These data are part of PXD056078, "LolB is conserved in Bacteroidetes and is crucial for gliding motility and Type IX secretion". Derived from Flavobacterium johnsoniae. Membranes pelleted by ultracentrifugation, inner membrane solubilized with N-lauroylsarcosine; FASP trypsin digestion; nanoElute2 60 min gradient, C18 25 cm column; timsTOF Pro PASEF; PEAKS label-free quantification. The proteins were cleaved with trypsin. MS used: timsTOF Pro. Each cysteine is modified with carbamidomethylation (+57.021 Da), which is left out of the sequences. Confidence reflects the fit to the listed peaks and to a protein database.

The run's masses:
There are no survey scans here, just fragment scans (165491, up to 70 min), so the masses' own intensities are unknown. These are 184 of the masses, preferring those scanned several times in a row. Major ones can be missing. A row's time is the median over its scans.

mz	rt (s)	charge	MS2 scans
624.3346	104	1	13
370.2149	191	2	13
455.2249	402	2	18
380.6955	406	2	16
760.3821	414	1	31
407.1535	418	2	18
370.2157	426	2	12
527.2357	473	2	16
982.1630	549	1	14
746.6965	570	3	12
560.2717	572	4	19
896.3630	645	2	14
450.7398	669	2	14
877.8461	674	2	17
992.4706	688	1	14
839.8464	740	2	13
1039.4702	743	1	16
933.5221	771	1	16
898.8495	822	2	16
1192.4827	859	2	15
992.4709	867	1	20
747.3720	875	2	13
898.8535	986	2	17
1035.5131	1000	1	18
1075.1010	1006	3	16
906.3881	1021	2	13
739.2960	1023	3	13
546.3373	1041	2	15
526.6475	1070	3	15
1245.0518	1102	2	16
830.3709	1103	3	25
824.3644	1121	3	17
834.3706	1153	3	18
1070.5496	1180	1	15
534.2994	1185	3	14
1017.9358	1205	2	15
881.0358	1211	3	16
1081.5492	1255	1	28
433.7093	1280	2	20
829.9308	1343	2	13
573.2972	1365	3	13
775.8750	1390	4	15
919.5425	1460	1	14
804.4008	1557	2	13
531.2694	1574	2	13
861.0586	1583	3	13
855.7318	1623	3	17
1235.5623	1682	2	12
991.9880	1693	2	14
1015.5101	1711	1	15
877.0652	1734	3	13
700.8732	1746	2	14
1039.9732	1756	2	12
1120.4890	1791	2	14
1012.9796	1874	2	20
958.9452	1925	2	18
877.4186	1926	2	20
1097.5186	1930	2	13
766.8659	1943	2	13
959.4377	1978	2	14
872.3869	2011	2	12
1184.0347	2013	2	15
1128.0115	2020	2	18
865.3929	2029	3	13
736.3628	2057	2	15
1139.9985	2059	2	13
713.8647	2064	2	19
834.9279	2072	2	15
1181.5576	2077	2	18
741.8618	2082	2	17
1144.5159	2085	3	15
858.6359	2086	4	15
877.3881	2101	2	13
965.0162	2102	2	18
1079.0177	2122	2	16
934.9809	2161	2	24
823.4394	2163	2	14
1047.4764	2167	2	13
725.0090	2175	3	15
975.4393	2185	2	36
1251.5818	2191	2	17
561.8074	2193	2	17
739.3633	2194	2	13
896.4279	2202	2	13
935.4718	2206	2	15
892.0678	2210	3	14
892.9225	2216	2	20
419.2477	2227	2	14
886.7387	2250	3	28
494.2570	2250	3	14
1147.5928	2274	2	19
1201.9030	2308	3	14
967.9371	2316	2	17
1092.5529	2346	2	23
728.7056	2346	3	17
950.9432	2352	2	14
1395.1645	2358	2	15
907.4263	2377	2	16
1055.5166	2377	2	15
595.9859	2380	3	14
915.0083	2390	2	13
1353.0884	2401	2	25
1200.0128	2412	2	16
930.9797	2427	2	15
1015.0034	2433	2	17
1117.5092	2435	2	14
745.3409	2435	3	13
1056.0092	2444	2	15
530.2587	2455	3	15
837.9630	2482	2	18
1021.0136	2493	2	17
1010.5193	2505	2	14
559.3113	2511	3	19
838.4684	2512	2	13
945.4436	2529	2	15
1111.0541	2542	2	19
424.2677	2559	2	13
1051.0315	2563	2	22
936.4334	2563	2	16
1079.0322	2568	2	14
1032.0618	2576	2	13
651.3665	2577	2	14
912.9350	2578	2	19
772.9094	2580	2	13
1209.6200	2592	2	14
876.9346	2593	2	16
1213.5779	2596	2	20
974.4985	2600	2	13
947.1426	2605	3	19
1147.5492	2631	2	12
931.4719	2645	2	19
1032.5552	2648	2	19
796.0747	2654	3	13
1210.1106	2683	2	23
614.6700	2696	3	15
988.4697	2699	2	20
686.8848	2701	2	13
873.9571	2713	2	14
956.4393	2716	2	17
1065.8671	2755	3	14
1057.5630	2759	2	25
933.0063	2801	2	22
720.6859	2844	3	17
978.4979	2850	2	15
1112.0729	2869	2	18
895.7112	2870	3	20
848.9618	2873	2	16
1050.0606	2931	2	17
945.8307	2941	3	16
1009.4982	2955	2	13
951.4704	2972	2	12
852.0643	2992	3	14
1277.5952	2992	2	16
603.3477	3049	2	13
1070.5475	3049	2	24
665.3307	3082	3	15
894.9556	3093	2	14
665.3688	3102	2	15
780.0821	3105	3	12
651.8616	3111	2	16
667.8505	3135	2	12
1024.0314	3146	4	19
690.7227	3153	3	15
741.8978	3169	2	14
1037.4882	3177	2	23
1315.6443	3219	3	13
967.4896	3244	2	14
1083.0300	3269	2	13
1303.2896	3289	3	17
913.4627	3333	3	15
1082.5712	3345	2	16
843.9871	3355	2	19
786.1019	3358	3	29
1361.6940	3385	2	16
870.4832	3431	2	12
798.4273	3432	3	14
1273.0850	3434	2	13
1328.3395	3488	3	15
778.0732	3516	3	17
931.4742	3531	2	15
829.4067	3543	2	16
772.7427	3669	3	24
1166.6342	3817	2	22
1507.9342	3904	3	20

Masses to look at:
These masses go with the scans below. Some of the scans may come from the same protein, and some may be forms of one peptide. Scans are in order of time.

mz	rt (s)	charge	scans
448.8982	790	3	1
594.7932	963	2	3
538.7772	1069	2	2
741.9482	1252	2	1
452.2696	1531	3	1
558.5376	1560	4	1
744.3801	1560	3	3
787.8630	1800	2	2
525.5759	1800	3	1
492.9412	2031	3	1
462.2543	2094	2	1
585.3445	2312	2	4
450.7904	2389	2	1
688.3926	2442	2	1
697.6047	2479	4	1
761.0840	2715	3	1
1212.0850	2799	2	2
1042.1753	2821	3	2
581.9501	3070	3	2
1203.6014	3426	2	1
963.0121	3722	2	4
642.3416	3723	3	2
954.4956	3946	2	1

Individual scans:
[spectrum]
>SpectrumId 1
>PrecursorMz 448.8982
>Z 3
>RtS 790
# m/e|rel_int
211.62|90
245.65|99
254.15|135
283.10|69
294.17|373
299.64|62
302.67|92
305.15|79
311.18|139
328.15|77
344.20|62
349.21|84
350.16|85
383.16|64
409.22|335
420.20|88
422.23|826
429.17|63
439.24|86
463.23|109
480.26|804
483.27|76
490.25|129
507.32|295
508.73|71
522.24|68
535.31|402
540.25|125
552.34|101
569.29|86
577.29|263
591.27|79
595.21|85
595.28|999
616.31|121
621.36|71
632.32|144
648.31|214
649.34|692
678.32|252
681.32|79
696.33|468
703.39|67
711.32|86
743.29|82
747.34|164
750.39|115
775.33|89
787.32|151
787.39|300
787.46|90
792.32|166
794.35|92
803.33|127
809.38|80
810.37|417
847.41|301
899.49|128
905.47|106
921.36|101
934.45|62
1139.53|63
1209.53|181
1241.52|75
First choice: RHQLNTDASFR
Chance of being right: 99%
Assigned peaks: 211.62 (b(3) 2+), 294.17 (b(2)), 409.22 (y(3)), 422.23 (b(3)), 463.23 (y(4)-NH3), 480.26 (y(4)), 507.32 (a(4)), 535.31 (b(4)), 595.28 (y(5)), 621.36 (a(5)), 632.32 (b(5)-NH3), 649.34 (b(5)), 678.32 (y(6)-H2O), 696.33 (y(6)), 750.39 (b(6)), 810.37 (y(7)), 847.41 (b(7)-H2O), 905.47 (y(8)-H2O)

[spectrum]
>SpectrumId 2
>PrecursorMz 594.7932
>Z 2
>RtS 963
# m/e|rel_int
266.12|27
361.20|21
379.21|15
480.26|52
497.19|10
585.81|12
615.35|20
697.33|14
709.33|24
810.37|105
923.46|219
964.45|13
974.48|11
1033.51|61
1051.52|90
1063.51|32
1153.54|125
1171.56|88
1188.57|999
Relative to scan 1, the neutral mass is about 156.10 Da lighter. Shared peaks include scan 1's y(4) and y(7). Shifted by that mass: scan 1's b(3) to 266.12 (b(2) here), b(4) to 379.21 (b(3) here).
First choice: HQLNTDASFR
Chance of being right: 90%
Assigned peaks: 266.12 (b(2)), 361.20 (b(3)-H2O), 379.21 (b(3)), 480.26 (y(4)), 709.33 (b(6)), 810.37 (y(7)), 923.46 (y(8)), 1033.51 (y(9)-H2O), 1051.52 (y(9)), 1188.57 (precursor)

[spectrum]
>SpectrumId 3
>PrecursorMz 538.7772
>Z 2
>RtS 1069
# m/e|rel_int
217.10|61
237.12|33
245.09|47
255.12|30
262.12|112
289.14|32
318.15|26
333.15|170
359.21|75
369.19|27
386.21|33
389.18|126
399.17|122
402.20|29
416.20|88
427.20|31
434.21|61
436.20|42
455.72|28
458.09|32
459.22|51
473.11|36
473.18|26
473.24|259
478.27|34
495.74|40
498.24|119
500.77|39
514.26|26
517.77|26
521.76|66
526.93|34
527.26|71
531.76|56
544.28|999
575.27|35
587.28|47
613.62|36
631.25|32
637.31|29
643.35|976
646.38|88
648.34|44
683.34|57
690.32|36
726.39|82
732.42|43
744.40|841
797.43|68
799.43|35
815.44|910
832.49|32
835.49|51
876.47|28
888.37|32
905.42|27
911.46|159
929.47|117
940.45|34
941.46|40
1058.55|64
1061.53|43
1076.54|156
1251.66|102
First choice: FNATVANSPR
Chance of being right: 99%
Assigned peaks: 245.09 (b(2)-NH3), 262.12 (b(2)), 333.15 (b(3)), 359.21 (y(3)), 416.20 (b(4)-H2O), 434.21 (b(4)), 473.24 (y(4)), 527.26 (y(5)-NH3), 544.28 (y(5)), 587.28 (b(6)-NH3), 643.35 (y(6)), 726.39 (y(7)-H2O), 744.40 (y(7)), 797.43 (y(8)-H2O), 815.44 (y(8)), 911.46 (y(9)-H2O), 929.47 (y(9)), 1076.54 (precursor)

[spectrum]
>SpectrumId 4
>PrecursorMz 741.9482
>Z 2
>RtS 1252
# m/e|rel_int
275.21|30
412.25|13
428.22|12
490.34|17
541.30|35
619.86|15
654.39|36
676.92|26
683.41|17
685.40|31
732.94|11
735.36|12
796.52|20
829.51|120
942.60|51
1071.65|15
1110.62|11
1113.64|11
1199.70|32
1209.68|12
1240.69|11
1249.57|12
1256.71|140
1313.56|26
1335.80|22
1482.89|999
First choice: IIGQEIPKDTIKK
Chance of being right: 99%
Assigned peaks: 275.21 (y(2)), 412.25 (b(4)), 428.22 (internal IGQE), 541.30 (b(5)), 619.86 (y(11)-H2O 2+), 654.39 (b(6)), 683.41 (internal PKDTIK), 685.40 (y(12) 2+), 732.94 (precursor-H2O 2+), 829.51 (y(7)), 942.60 (y(8)), 1071.65 (y(9)), 1199.70 (y(10)), 1256.71 (y(11)), 1482.89 (precursor)

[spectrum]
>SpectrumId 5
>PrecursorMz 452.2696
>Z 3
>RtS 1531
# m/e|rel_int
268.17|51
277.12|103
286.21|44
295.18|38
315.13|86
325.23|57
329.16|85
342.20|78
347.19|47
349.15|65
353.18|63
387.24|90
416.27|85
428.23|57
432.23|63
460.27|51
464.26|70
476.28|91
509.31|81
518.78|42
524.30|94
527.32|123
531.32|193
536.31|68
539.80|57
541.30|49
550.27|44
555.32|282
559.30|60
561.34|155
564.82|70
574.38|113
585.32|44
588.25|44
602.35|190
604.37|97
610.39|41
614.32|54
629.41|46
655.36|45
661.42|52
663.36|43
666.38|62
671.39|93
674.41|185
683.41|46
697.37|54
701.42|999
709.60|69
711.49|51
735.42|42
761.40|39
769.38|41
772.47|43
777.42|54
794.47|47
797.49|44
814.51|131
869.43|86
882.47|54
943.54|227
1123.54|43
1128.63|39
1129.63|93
Compared with scan 4, this peptide measures about 128.09 Da lighter. Recurring here: that scan's b(5). Shifted by that mass: scan 4's y(7) to 701.42 (y(6) here), y(8) to 814.51 (y(7) here), y(9) to 943.54 (y(8) here), y(11) to 1128.63 (y(10) here).
First choice: IIGQEIPKDTIK
Chance of being right: 99%
Assigned peaks: 315.13 (internal GQE), 476.28 (y(4)), 536.31 (y(9) 2+), 539.80 (b(10)-NH3 2+), 541.30 (b(5)), 555.32 (internal PKDTI), 564.82 (y(10) 2+), 604.37 (y(5)), 683.41 (y(6)-H2O), 701.42 (y(6)), 814.51 (y(7)), 943.54 (y(8)), 1128.63 (y(10))

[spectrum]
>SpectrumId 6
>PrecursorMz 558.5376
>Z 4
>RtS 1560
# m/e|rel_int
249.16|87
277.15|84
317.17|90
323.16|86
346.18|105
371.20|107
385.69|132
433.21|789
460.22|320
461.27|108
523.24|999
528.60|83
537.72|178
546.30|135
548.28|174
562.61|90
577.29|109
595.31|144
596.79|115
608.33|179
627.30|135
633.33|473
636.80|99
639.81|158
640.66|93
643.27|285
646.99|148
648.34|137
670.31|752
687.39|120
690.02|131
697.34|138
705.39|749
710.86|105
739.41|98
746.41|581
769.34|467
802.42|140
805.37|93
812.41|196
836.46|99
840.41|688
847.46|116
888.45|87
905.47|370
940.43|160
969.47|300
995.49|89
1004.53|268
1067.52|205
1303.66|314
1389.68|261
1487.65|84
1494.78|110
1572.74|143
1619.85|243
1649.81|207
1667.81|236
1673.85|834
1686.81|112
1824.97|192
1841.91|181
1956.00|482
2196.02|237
First choice: YLNGYEEHKHLTLSISGNR
Chance of being right: 99%
Assigned peaks: 249.16 (a(2)), 277.15 (b(2)), 317.17 (y(6) 2+), 346.18 (y(3)), 433.21 (y(4)), 546.30 (y(5)), 562.61 (b(14) 3+), 595.31 (y(15) 3+), 627.30 (b(10)-H2O 2+), 633.33 (y(6)), 648.34 (b(17) 3+), 690.02 (y(18) 3+), 746.41 (y(7)), 802.42 (y(14)-NH3 2+), 847.46 (y(8)), 969.47 (y(17)-NH3 2+), 1667.81 (b(14)-H2O)
Further peaks fit a co-eluting peptide: NRDHFVAEPFSQVK (3+), giving 461.27 (y(4)), 523.24 (b(4)), 670.31 (b(5)), 705.39 (y(6)), 840.41 (b(7)), 905.47 (y(8))

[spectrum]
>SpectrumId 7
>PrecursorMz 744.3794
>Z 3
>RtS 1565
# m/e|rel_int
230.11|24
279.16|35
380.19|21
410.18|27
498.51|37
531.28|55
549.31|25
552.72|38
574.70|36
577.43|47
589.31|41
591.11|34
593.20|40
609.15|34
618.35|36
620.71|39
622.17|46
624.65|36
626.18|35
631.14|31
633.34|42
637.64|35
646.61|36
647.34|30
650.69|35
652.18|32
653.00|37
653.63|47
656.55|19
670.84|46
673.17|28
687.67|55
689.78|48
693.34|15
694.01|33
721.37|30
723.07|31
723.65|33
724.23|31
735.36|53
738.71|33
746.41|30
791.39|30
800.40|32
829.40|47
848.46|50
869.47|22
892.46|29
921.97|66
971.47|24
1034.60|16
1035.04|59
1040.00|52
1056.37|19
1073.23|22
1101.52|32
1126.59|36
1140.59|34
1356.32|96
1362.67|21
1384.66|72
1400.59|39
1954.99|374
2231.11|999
First choice: YLNGYEEHKHLTLSISGNR
Chance of being right: 90%
Assigned peaks: 549.31 (y(10) 2+), 633.34 (y(6)), 738.71 (precursor-NH3 3+), 746.41 (y(7)), 791.39 (b(13)-NH3 2+), 892.46 (y(15) 2+), 1384.66 (b(11)), 1954.99 (y(17)), 2231.11 (precursor)

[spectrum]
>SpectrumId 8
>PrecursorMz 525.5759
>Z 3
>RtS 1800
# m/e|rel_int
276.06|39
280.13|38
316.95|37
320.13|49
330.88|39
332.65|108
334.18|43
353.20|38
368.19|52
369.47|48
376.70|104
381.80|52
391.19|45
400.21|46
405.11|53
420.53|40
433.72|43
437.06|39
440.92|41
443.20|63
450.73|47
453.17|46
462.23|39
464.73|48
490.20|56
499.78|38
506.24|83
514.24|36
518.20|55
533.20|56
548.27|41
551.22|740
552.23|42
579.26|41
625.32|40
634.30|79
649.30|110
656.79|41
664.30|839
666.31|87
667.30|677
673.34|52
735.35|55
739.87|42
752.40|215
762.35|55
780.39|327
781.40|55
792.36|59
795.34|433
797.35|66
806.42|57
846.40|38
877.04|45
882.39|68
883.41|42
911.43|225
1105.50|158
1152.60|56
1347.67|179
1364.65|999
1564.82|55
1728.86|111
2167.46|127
First choice: TLHAEDLMICDEK
Chance of being right: 90%
Assigned peaks: 276.06 (internal CD), 332.65 (y(5) 2+), 334.18 (b(3)-H2O), 391.19 (y(3)), 518.20 (internal ICDE), 533.20 (y(4)-H2O), 551.22 (y(4)), 649.30 (b(6)-H2O), 664.30 (y(5)), 667.30 (b(6)), 780.39 (b(7)), 795.34 (y(6)), 911.43 (b(8))

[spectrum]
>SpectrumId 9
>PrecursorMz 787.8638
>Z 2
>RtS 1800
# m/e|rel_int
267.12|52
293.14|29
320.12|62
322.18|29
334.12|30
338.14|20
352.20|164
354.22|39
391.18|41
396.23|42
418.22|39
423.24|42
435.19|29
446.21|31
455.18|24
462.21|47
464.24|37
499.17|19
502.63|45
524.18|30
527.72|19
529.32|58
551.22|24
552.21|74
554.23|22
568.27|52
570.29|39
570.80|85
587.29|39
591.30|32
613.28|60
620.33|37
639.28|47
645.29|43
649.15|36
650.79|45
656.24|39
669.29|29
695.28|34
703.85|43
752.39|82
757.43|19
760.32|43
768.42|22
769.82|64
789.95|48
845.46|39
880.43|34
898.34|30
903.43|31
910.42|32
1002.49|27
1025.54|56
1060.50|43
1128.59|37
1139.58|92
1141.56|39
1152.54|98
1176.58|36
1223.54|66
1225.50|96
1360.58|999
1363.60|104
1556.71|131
First choice: TLHAEDLMICDEK
Chance of being right: 90%
Assigned peaks: 352.20 (b(3)), 391.18 (y(3)), 423.24 (b(4)), 551.22 (y(4)), 1223.54 (y(10)), 1360.58 (y(11))

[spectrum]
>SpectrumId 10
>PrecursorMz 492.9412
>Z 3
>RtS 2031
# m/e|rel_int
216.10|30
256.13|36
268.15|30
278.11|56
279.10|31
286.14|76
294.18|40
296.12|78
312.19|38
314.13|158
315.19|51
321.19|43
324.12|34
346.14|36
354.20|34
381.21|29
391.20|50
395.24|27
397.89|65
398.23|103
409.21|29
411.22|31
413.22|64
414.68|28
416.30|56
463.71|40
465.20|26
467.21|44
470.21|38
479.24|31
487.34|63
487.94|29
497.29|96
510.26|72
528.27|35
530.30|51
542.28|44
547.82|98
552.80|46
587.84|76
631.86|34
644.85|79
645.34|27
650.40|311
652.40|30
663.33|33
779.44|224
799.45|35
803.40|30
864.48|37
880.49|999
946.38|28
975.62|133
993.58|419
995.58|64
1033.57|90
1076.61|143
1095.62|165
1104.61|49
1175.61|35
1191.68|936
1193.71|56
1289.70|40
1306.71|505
First choice: GIDPTITEYALKR
Chance of being right: 99%
Assigned peaks: 286.14 (b(3)), 294.18 (internal PTI-H2O), 296.12 (internal DPT-H2O), 312.19 (internal PTI), 314.13 (internal DPT), 416.30 (y(3)), 465.20 (internal TEYA), 497.29 (y(8) 2+), 542.28 (internal PTITE), 547.82 (y(9) 2+), 644.85 (y(11)-H2O 2+), 645.34 (y(11)-NH3 2+), 650.40 (y(5)), 779.44 (y(6)), 880.49 (y(7)), 993.58 (y(8)), 1076.61 (y(9)-H2O), 1191.68 (y(10)), 1306.71 (y(11))

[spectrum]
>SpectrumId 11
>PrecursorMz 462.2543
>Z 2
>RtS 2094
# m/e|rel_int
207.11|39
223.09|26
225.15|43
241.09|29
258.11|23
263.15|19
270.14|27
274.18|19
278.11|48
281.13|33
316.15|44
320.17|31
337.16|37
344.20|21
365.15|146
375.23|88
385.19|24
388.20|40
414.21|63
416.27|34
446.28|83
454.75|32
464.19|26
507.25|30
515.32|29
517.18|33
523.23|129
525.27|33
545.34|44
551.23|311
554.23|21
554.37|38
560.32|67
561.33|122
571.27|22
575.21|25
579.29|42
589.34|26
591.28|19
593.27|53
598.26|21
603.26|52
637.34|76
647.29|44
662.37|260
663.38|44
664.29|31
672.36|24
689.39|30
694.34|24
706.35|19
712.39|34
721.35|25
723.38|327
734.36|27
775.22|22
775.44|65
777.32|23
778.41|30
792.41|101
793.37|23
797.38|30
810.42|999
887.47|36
First choice: ISYNWLK
Chance of being right: 80%
Assigned peaks: 414.21 (internal NWL), 446.28 (y(3)), 464.19 (internal YNW), 551.23 (internal SYNW), 560.32 (y(4)), 647.29 (b(5)-NH3), 706.35 (y(5)-NH3), 723.38 (y(5)), 792.41 (y(6)-H2O), 810.42 (y(6))

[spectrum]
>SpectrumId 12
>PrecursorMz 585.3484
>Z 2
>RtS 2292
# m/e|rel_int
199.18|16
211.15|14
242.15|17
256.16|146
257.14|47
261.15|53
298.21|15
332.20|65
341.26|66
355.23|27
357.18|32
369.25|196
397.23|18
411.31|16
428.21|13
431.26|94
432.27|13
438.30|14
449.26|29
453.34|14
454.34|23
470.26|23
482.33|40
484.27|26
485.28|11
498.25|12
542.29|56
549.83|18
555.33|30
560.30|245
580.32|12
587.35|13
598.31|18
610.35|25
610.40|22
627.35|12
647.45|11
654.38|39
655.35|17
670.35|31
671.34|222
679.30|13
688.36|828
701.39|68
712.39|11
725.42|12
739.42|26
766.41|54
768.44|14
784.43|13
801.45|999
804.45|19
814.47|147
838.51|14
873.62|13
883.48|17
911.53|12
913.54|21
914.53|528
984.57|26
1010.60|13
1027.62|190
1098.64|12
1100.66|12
First choice: AALLIQEVAGGK
Chance of being right: 99%
Assigned peaks: 242.15 (internal IQ), 256.16 (b(3)), 298.21 (internal ALL), 332.20 (y(4)), 341.26 (a(4)), 355.23 (internal LIQ), 369.25 (b(4)), 428.21 (internal QEVA), 431.26 (y(5)), 449.26 (y(9)-NH3 2+), 454.34 (a(5)), 470.26 (internal IQEV), 482.33 (b(5)), 542.29 (y(6)-H2O), 549.83 (y(11) 2+), 560.30 (y(6)), 610.40 (b(6)), 670.35 (y(7)-H2O), 671.34 (y(7)-NH3), 688.36 (y(7)), 739.42 (b(7)), 784.43 (y(8)-NH3), 801.45 (y(8)), 838.51 (b(8)), 914.53 (y(9)), 1010.60 (y(10)-NH3), 1027.62 (y(10)), 1098.64 (y(11))
Further peaks fit a co-eluting peptide: ANAVLNALVER (2+), giving 587.35 (y(5)), 701.39 (y(6)), 814.47 (y(7)), 913.54 (y(8))

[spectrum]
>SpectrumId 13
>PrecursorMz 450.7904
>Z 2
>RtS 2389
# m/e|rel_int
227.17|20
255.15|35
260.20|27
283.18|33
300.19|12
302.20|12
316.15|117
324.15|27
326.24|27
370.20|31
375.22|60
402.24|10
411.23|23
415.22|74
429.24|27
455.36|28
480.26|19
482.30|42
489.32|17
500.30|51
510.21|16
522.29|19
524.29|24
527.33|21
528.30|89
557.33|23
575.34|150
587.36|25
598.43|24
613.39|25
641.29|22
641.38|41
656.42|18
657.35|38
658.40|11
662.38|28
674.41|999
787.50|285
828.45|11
First choice: ILVSLDIK
Chance of being right: 99%
Assigned peaks: 260.20 (y(2)), 300.19 (internal LVS), 316.15 (internal SLD), 326.24 (b(3)), 375.22 (y(3)), 557.33 (y(5)-H2O), 575.34 (y(5)), 613.39 (a(6)), 641.38 (b(6)), 674.41 (y(6)), 787.50 (y(7))

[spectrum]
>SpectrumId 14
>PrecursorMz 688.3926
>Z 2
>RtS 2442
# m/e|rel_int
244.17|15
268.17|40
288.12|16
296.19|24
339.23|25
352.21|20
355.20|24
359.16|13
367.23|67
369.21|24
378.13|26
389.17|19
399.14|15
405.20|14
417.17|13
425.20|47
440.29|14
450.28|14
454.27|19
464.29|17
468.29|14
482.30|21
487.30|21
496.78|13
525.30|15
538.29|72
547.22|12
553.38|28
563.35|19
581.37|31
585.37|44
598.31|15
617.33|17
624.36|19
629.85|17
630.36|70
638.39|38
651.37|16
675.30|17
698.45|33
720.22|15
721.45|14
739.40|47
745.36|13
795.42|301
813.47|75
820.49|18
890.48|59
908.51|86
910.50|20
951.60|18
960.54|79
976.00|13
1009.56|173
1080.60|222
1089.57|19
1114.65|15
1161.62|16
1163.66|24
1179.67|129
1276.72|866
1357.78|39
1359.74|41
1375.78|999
First choice: VPVATIGTVLYDK
Chance of being right: 99%
Assigned peaks: 268.17 (internal PVA), 367.23 (b(4)), 369.21 (internal PVAT), 425.20 (y(3)), 440.29 (a(5)), 450.28 (b(5)-H2O), 468.29 (b(5)), 482.30 (internal PVATI), 538.29 (y(4)), 553.38 (a(6)), 563.35 (b(6)-H2O), 581.37 (b(6)), 629.85 (y(12)-H2O 2+), 630.36 (y(12)-NH3 2+), 638.39 (b(7)), 795.42 (y(7)), 820.49 (b(9)-H2O), 908.51 (y(8)), 951.60 (b(10)), 1009.56 (y(9)), 1080.60 (y(10)), 1114.65 (b(11)), 1179.67 (y(11)), 1276.72 (y(12)), 1375.78 (precursor)

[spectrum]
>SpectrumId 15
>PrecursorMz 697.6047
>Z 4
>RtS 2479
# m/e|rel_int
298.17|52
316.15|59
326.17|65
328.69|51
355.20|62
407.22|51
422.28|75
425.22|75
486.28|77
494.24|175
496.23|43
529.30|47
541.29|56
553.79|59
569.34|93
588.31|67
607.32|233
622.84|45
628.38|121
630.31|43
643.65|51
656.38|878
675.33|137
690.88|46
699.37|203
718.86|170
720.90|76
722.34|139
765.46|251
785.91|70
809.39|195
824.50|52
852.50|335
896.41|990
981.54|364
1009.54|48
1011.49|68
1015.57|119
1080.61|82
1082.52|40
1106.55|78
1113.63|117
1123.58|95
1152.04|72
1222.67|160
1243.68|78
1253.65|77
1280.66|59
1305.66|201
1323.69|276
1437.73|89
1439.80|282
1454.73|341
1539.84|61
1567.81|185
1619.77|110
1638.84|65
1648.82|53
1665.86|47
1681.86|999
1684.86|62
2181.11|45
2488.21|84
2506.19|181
First choice: LSTALKEEHNVTMLNPLSSDLSTMR
Chance of being right: 99%
Assigned peaks: 355.20 (b(4)-H2O), 494.24 (y(4)), 553.79 (y(10) 2+), 607.32 (y(5)), 718.86 (b(13)-H2O 2+), 722.34 (y(6)), 809.39 (y(7)), 896.41 (y(8)), 981.54 (a(9)), 1009.54 (b(9)), 1082.52 (b(20)-NH3 2+), 1106.55 (y(10)), 1123.58 (b(10)), 1222.67 (b(11)), 1305.66 (b(12)-H2O), 1323.69 (b(12)), 1437.73 (b(13)-NH3), 1454.73 (b(13)), 1567.81 (b(14)), 1681.86 (b(15)), 2181.11 (b(20))

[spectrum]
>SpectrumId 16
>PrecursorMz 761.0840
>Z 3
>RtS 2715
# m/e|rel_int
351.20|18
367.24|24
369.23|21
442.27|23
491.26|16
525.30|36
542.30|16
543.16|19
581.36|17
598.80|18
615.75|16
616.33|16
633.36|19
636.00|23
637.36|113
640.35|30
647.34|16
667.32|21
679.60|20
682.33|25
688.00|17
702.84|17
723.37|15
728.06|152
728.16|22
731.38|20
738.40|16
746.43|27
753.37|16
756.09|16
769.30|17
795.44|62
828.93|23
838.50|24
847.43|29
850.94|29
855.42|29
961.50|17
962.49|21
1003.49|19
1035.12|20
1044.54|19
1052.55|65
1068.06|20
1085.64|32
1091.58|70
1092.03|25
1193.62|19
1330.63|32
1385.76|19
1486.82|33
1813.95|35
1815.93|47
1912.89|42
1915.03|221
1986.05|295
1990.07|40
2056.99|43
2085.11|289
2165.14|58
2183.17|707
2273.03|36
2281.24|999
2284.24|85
Relative to scan 14, this peptide measures about 905.46 Da heavier. Shared peaks include scan 14's b(4) and b(6). Moved by the same mass: that scan's y(3) to 1330.63 (y(11) here), y(8) to 1813.95 (y(16) here), y(9) to 1915.03 (y(17) here), y(10) to 1986.05 (y(18) here), y(11) to 2085.11 (y(19) here).
First choice: VPVATIGTVLYDKEGTEFTIK
Chance of being right: 99%
Assigned peaks: 367.24 (b(4)), 581.36 (b(6)), 637.36 (y(5)), 728.06 (y(20) 3+), 738.40 (y(6)), 795.44 (y(7)), 838.50 (b(9)), 850.94 (y(15) 2+), 1052.55 (y(9)), 1068.06 (b(20) 2+), 1091.58 (y(20) 2+), 1330.63 (y(11)), 1486.82 (b(14)), 1813.95 (y(16)), 1915.03 (y(17)), 1986.05 (y(18)), 2085.11 (y(19)), 2165.14 (y(20)-NH3), 2281.24 (precursor)

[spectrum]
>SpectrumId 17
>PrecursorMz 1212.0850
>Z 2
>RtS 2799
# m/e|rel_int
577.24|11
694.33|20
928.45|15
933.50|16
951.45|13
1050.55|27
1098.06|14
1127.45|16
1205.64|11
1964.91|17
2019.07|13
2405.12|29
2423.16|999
First choice: YCGVTISGITVQESPNWLQDR
Chance of being right: 60%
Assigned peaks: 694.33 (b(6)), 928.45 (y(7)), 951.45 (b(9)), 1050.55 (y(19) 2+), 2423.16 (precursor)

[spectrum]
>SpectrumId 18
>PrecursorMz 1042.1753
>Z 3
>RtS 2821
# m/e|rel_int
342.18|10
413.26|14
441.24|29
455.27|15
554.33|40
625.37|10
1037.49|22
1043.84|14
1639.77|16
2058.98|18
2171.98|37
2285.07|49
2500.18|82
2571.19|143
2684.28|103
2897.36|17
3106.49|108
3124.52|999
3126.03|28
First choice: VQNVIASQLNSQGFHEMMANSLTTAAYAK
Chance of being right: 90%
Assigned peaks: 342.18 (b(3)), 441.24 (b(4)), 554.33 (b(5)), 625.37 (b(6)), 2171.98 (y(20)), 2285.07 (y(21)), 2500.18 (y(23)), 2571.19 (y(24)), 2684.28 (y(25)), 2897.36 (y(27)), 3124.52 (precursor)

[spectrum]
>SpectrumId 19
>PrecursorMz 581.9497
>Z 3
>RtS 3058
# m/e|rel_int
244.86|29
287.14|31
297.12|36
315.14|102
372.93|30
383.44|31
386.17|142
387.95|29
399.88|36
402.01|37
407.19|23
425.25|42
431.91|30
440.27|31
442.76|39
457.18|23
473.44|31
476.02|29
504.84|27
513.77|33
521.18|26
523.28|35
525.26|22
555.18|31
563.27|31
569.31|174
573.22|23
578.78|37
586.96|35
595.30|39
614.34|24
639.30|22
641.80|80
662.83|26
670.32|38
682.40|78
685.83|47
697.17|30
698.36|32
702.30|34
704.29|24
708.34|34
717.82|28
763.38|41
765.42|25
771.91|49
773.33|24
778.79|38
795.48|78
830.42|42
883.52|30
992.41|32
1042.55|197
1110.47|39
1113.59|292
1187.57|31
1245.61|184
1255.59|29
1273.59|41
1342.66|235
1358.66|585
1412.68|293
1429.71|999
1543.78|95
First choice: no confident match

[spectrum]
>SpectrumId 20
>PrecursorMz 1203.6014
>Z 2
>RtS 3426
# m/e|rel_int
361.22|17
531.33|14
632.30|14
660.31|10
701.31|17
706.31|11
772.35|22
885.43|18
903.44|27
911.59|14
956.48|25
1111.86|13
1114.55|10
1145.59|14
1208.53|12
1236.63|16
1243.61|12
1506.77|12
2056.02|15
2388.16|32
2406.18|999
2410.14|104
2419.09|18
First choice: SGVSEGTTAIFLESAYFDAVSVR
Chance of being right: 90%
Assigned peaks: 361.22 (y(3)), 531.33 (y(5)), 701.31 (b(8)-H2O), 772.35 (b(9)-H2O), 885.43 (b(10)-H2O), 903.44 (b(10)), 956.48 (y(8)), 1114.55 (y(10)), 1145.59 (b(12)-H2O), 1243.61 (y(11)), 2406.18 (precursor)

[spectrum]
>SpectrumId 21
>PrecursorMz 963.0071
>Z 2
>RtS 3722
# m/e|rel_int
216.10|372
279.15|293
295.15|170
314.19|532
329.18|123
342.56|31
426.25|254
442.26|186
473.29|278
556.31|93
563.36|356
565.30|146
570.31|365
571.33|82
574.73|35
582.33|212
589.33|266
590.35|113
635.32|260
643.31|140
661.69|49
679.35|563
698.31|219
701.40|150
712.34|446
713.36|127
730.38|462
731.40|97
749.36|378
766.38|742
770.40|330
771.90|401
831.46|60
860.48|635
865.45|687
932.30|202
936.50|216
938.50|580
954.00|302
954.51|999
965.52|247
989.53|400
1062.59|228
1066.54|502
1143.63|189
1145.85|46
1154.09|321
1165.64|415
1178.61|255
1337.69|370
First choice: QSLLFSALEAVSYNINR
Chance of being right: 98%
Assigned peaks: 216.10 (b(2)), 329.18 (b(3)), 442.26 (b(4)), 571.33 (b(5)-H2O), 589.33 (b(5)), 679.35 (y(5)), 730.38 (b(7)-NH3), 749.36 (y(6)-NH3), 766.38 (y(6)), 860.48 (b(8)), 865.45 (y(7)), 936.50 (y(8)), 954.00 (precursor-H2O 2+), 954.51 (precursor-NH3 2+), 989.53 (b(9)), 1178.61 (y(10))

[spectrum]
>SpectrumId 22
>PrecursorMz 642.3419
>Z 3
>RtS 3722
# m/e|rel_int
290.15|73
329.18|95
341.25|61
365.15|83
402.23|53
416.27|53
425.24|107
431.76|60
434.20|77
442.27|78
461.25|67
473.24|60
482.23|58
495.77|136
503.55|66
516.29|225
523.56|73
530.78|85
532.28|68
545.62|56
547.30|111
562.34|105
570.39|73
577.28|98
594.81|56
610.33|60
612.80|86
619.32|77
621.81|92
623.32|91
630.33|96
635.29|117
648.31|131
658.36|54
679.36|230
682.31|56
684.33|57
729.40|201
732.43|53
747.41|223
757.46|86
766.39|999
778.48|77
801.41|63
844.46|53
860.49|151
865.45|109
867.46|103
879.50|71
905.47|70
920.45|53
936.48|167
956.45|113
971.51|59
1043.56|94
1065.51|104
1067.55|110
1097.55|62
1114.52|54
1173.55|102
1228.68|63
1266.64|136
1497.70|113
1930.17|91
Same neutral mass as scan 21, at another charge and at about the same time. The peaks in common include scan 21's b(3), b(4), b(8), y(5), y(6), y(7) and y(8).
First choice: QSLLFSALEAVSYNINR
Chance of being right: 99%
Assigned peaks: 329.18 (b(3)), 425.24 (b(4)-NH3), 442.27 (b(4)), 516.29 (y(4)), 658.36 (b(6)-H2O), 679.36 (y(5)), 729.40 (b(7)-H2O), 747.41 (b(7)), 766.39 (y(6)), 860.49 (b(8)), 865.45 (y(7)), 936.48 (y(8)), 971.51 (b(9)-H2O), 1043.56 (b(10)-NH3), 1065.51 (y(9))

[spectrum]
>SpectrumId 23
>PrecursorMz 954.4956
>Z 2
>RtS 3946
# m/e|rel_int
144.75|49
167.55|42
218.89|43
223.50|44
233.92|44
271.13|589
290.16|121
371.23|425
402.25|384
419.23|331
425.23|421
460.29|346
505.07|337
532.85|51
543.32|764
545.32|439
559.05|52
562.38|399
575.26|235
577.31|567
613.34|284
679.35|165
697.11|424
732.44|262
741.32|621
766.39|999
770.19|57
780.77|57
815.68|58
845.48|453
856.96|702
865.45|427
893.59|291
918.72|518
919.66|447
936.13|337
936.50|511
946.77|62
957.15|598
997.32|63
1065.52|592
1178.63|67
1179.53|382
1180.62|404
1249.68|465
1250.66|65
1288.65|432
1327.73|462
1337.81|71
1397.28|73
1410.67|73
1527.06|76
Compared with scan 21, this peptide measures about 17.02 Da lighter. Recurring here: that scan's y(5), y(6), y(7) and y(8). Moved by the same mass: scan 21's b(4) to 425.23.
First choice: (pyro)-QSLLFSALEAVSYNINR
Chance of being right: 99%
Assigned peaks: 402.25 (y(3)), 425.23 (b(4)), 679.35 (y(5)), 766.39 (y(6)), 865.45 (y(7)), 936.50 (y(8)), 1065.52 (y(9)), 1178.63 (y(10))

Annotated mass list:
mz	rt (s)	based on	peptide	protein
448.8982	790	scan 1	RHQLNTDASFR	pheT
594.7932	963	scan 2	HQLNTDASFR	pheT
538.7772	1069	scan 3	FNATVANSPR	pheT
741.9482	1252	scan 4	IIGQEIPKDTIKK	pheT
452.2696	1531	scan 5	IIGQEIPKDTIK	pheT
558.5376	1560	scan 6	YLNGYEEHKHLTLSISGNR	pheT
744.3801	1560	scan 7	YLNGYEEHKHLTLSISGNR	pheT
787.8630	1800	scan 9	TLHAEDLMICDEK	pheT
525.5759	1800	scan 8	TLHAEDLMICDEK	pheT
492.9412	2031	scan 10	GIDPTITEYALKR	pheT
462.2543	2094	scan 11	ISYNWLK (uncertain)	pheT, if the peptide is right
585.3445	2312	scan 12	AALLIQEVAGGK	pheT
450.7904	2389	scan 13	ILVSLDIK	pheT
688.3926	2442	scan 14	VPVATIGTVLYDK	pheT
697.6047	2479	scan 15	LSTALKEEHNVTMLNPLSSDLSTMR	pheT
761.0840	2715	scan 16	VPVATIGTVLYDKEGTEFTIK	pheT
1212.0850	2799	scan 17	YCGVTISGITVQESPNWLQDR (uncertain)	pheT, if the peptide is right
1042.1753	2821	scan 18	VQNVIASQLNSQGFHEMMANSLTTAAYAK	pheT
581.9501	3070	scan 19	unassigned	-
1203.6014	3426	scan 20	SGVSEGTTAIFLESAYFDAVSVR	pheT
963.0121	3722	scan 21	QSLLFSALEAVSYNINR	pheT
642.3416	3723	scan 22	QSLLFSALEAVSYNINR	pheT
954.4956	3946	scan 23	(pyro)-QSLLFSALEAVSYNINR	pheT

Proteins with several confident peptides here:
- Scans 1, 2, 3, 4, 5, 6, 7, 8, 9, 10, 12, 13, 14, 15, 16, 18, 20, 21, 22 and 23: 16 peptides of Phenylalanine--tRNA ligase beta subunit (pheT, A5FFM8). These scans cover residues 93-113, 309-321, 335-357, 362-372, 376-400, 428-448, 493-502, 508-578 and 595-613 of its 806 residues. Scans 11 and 17 may belong here too.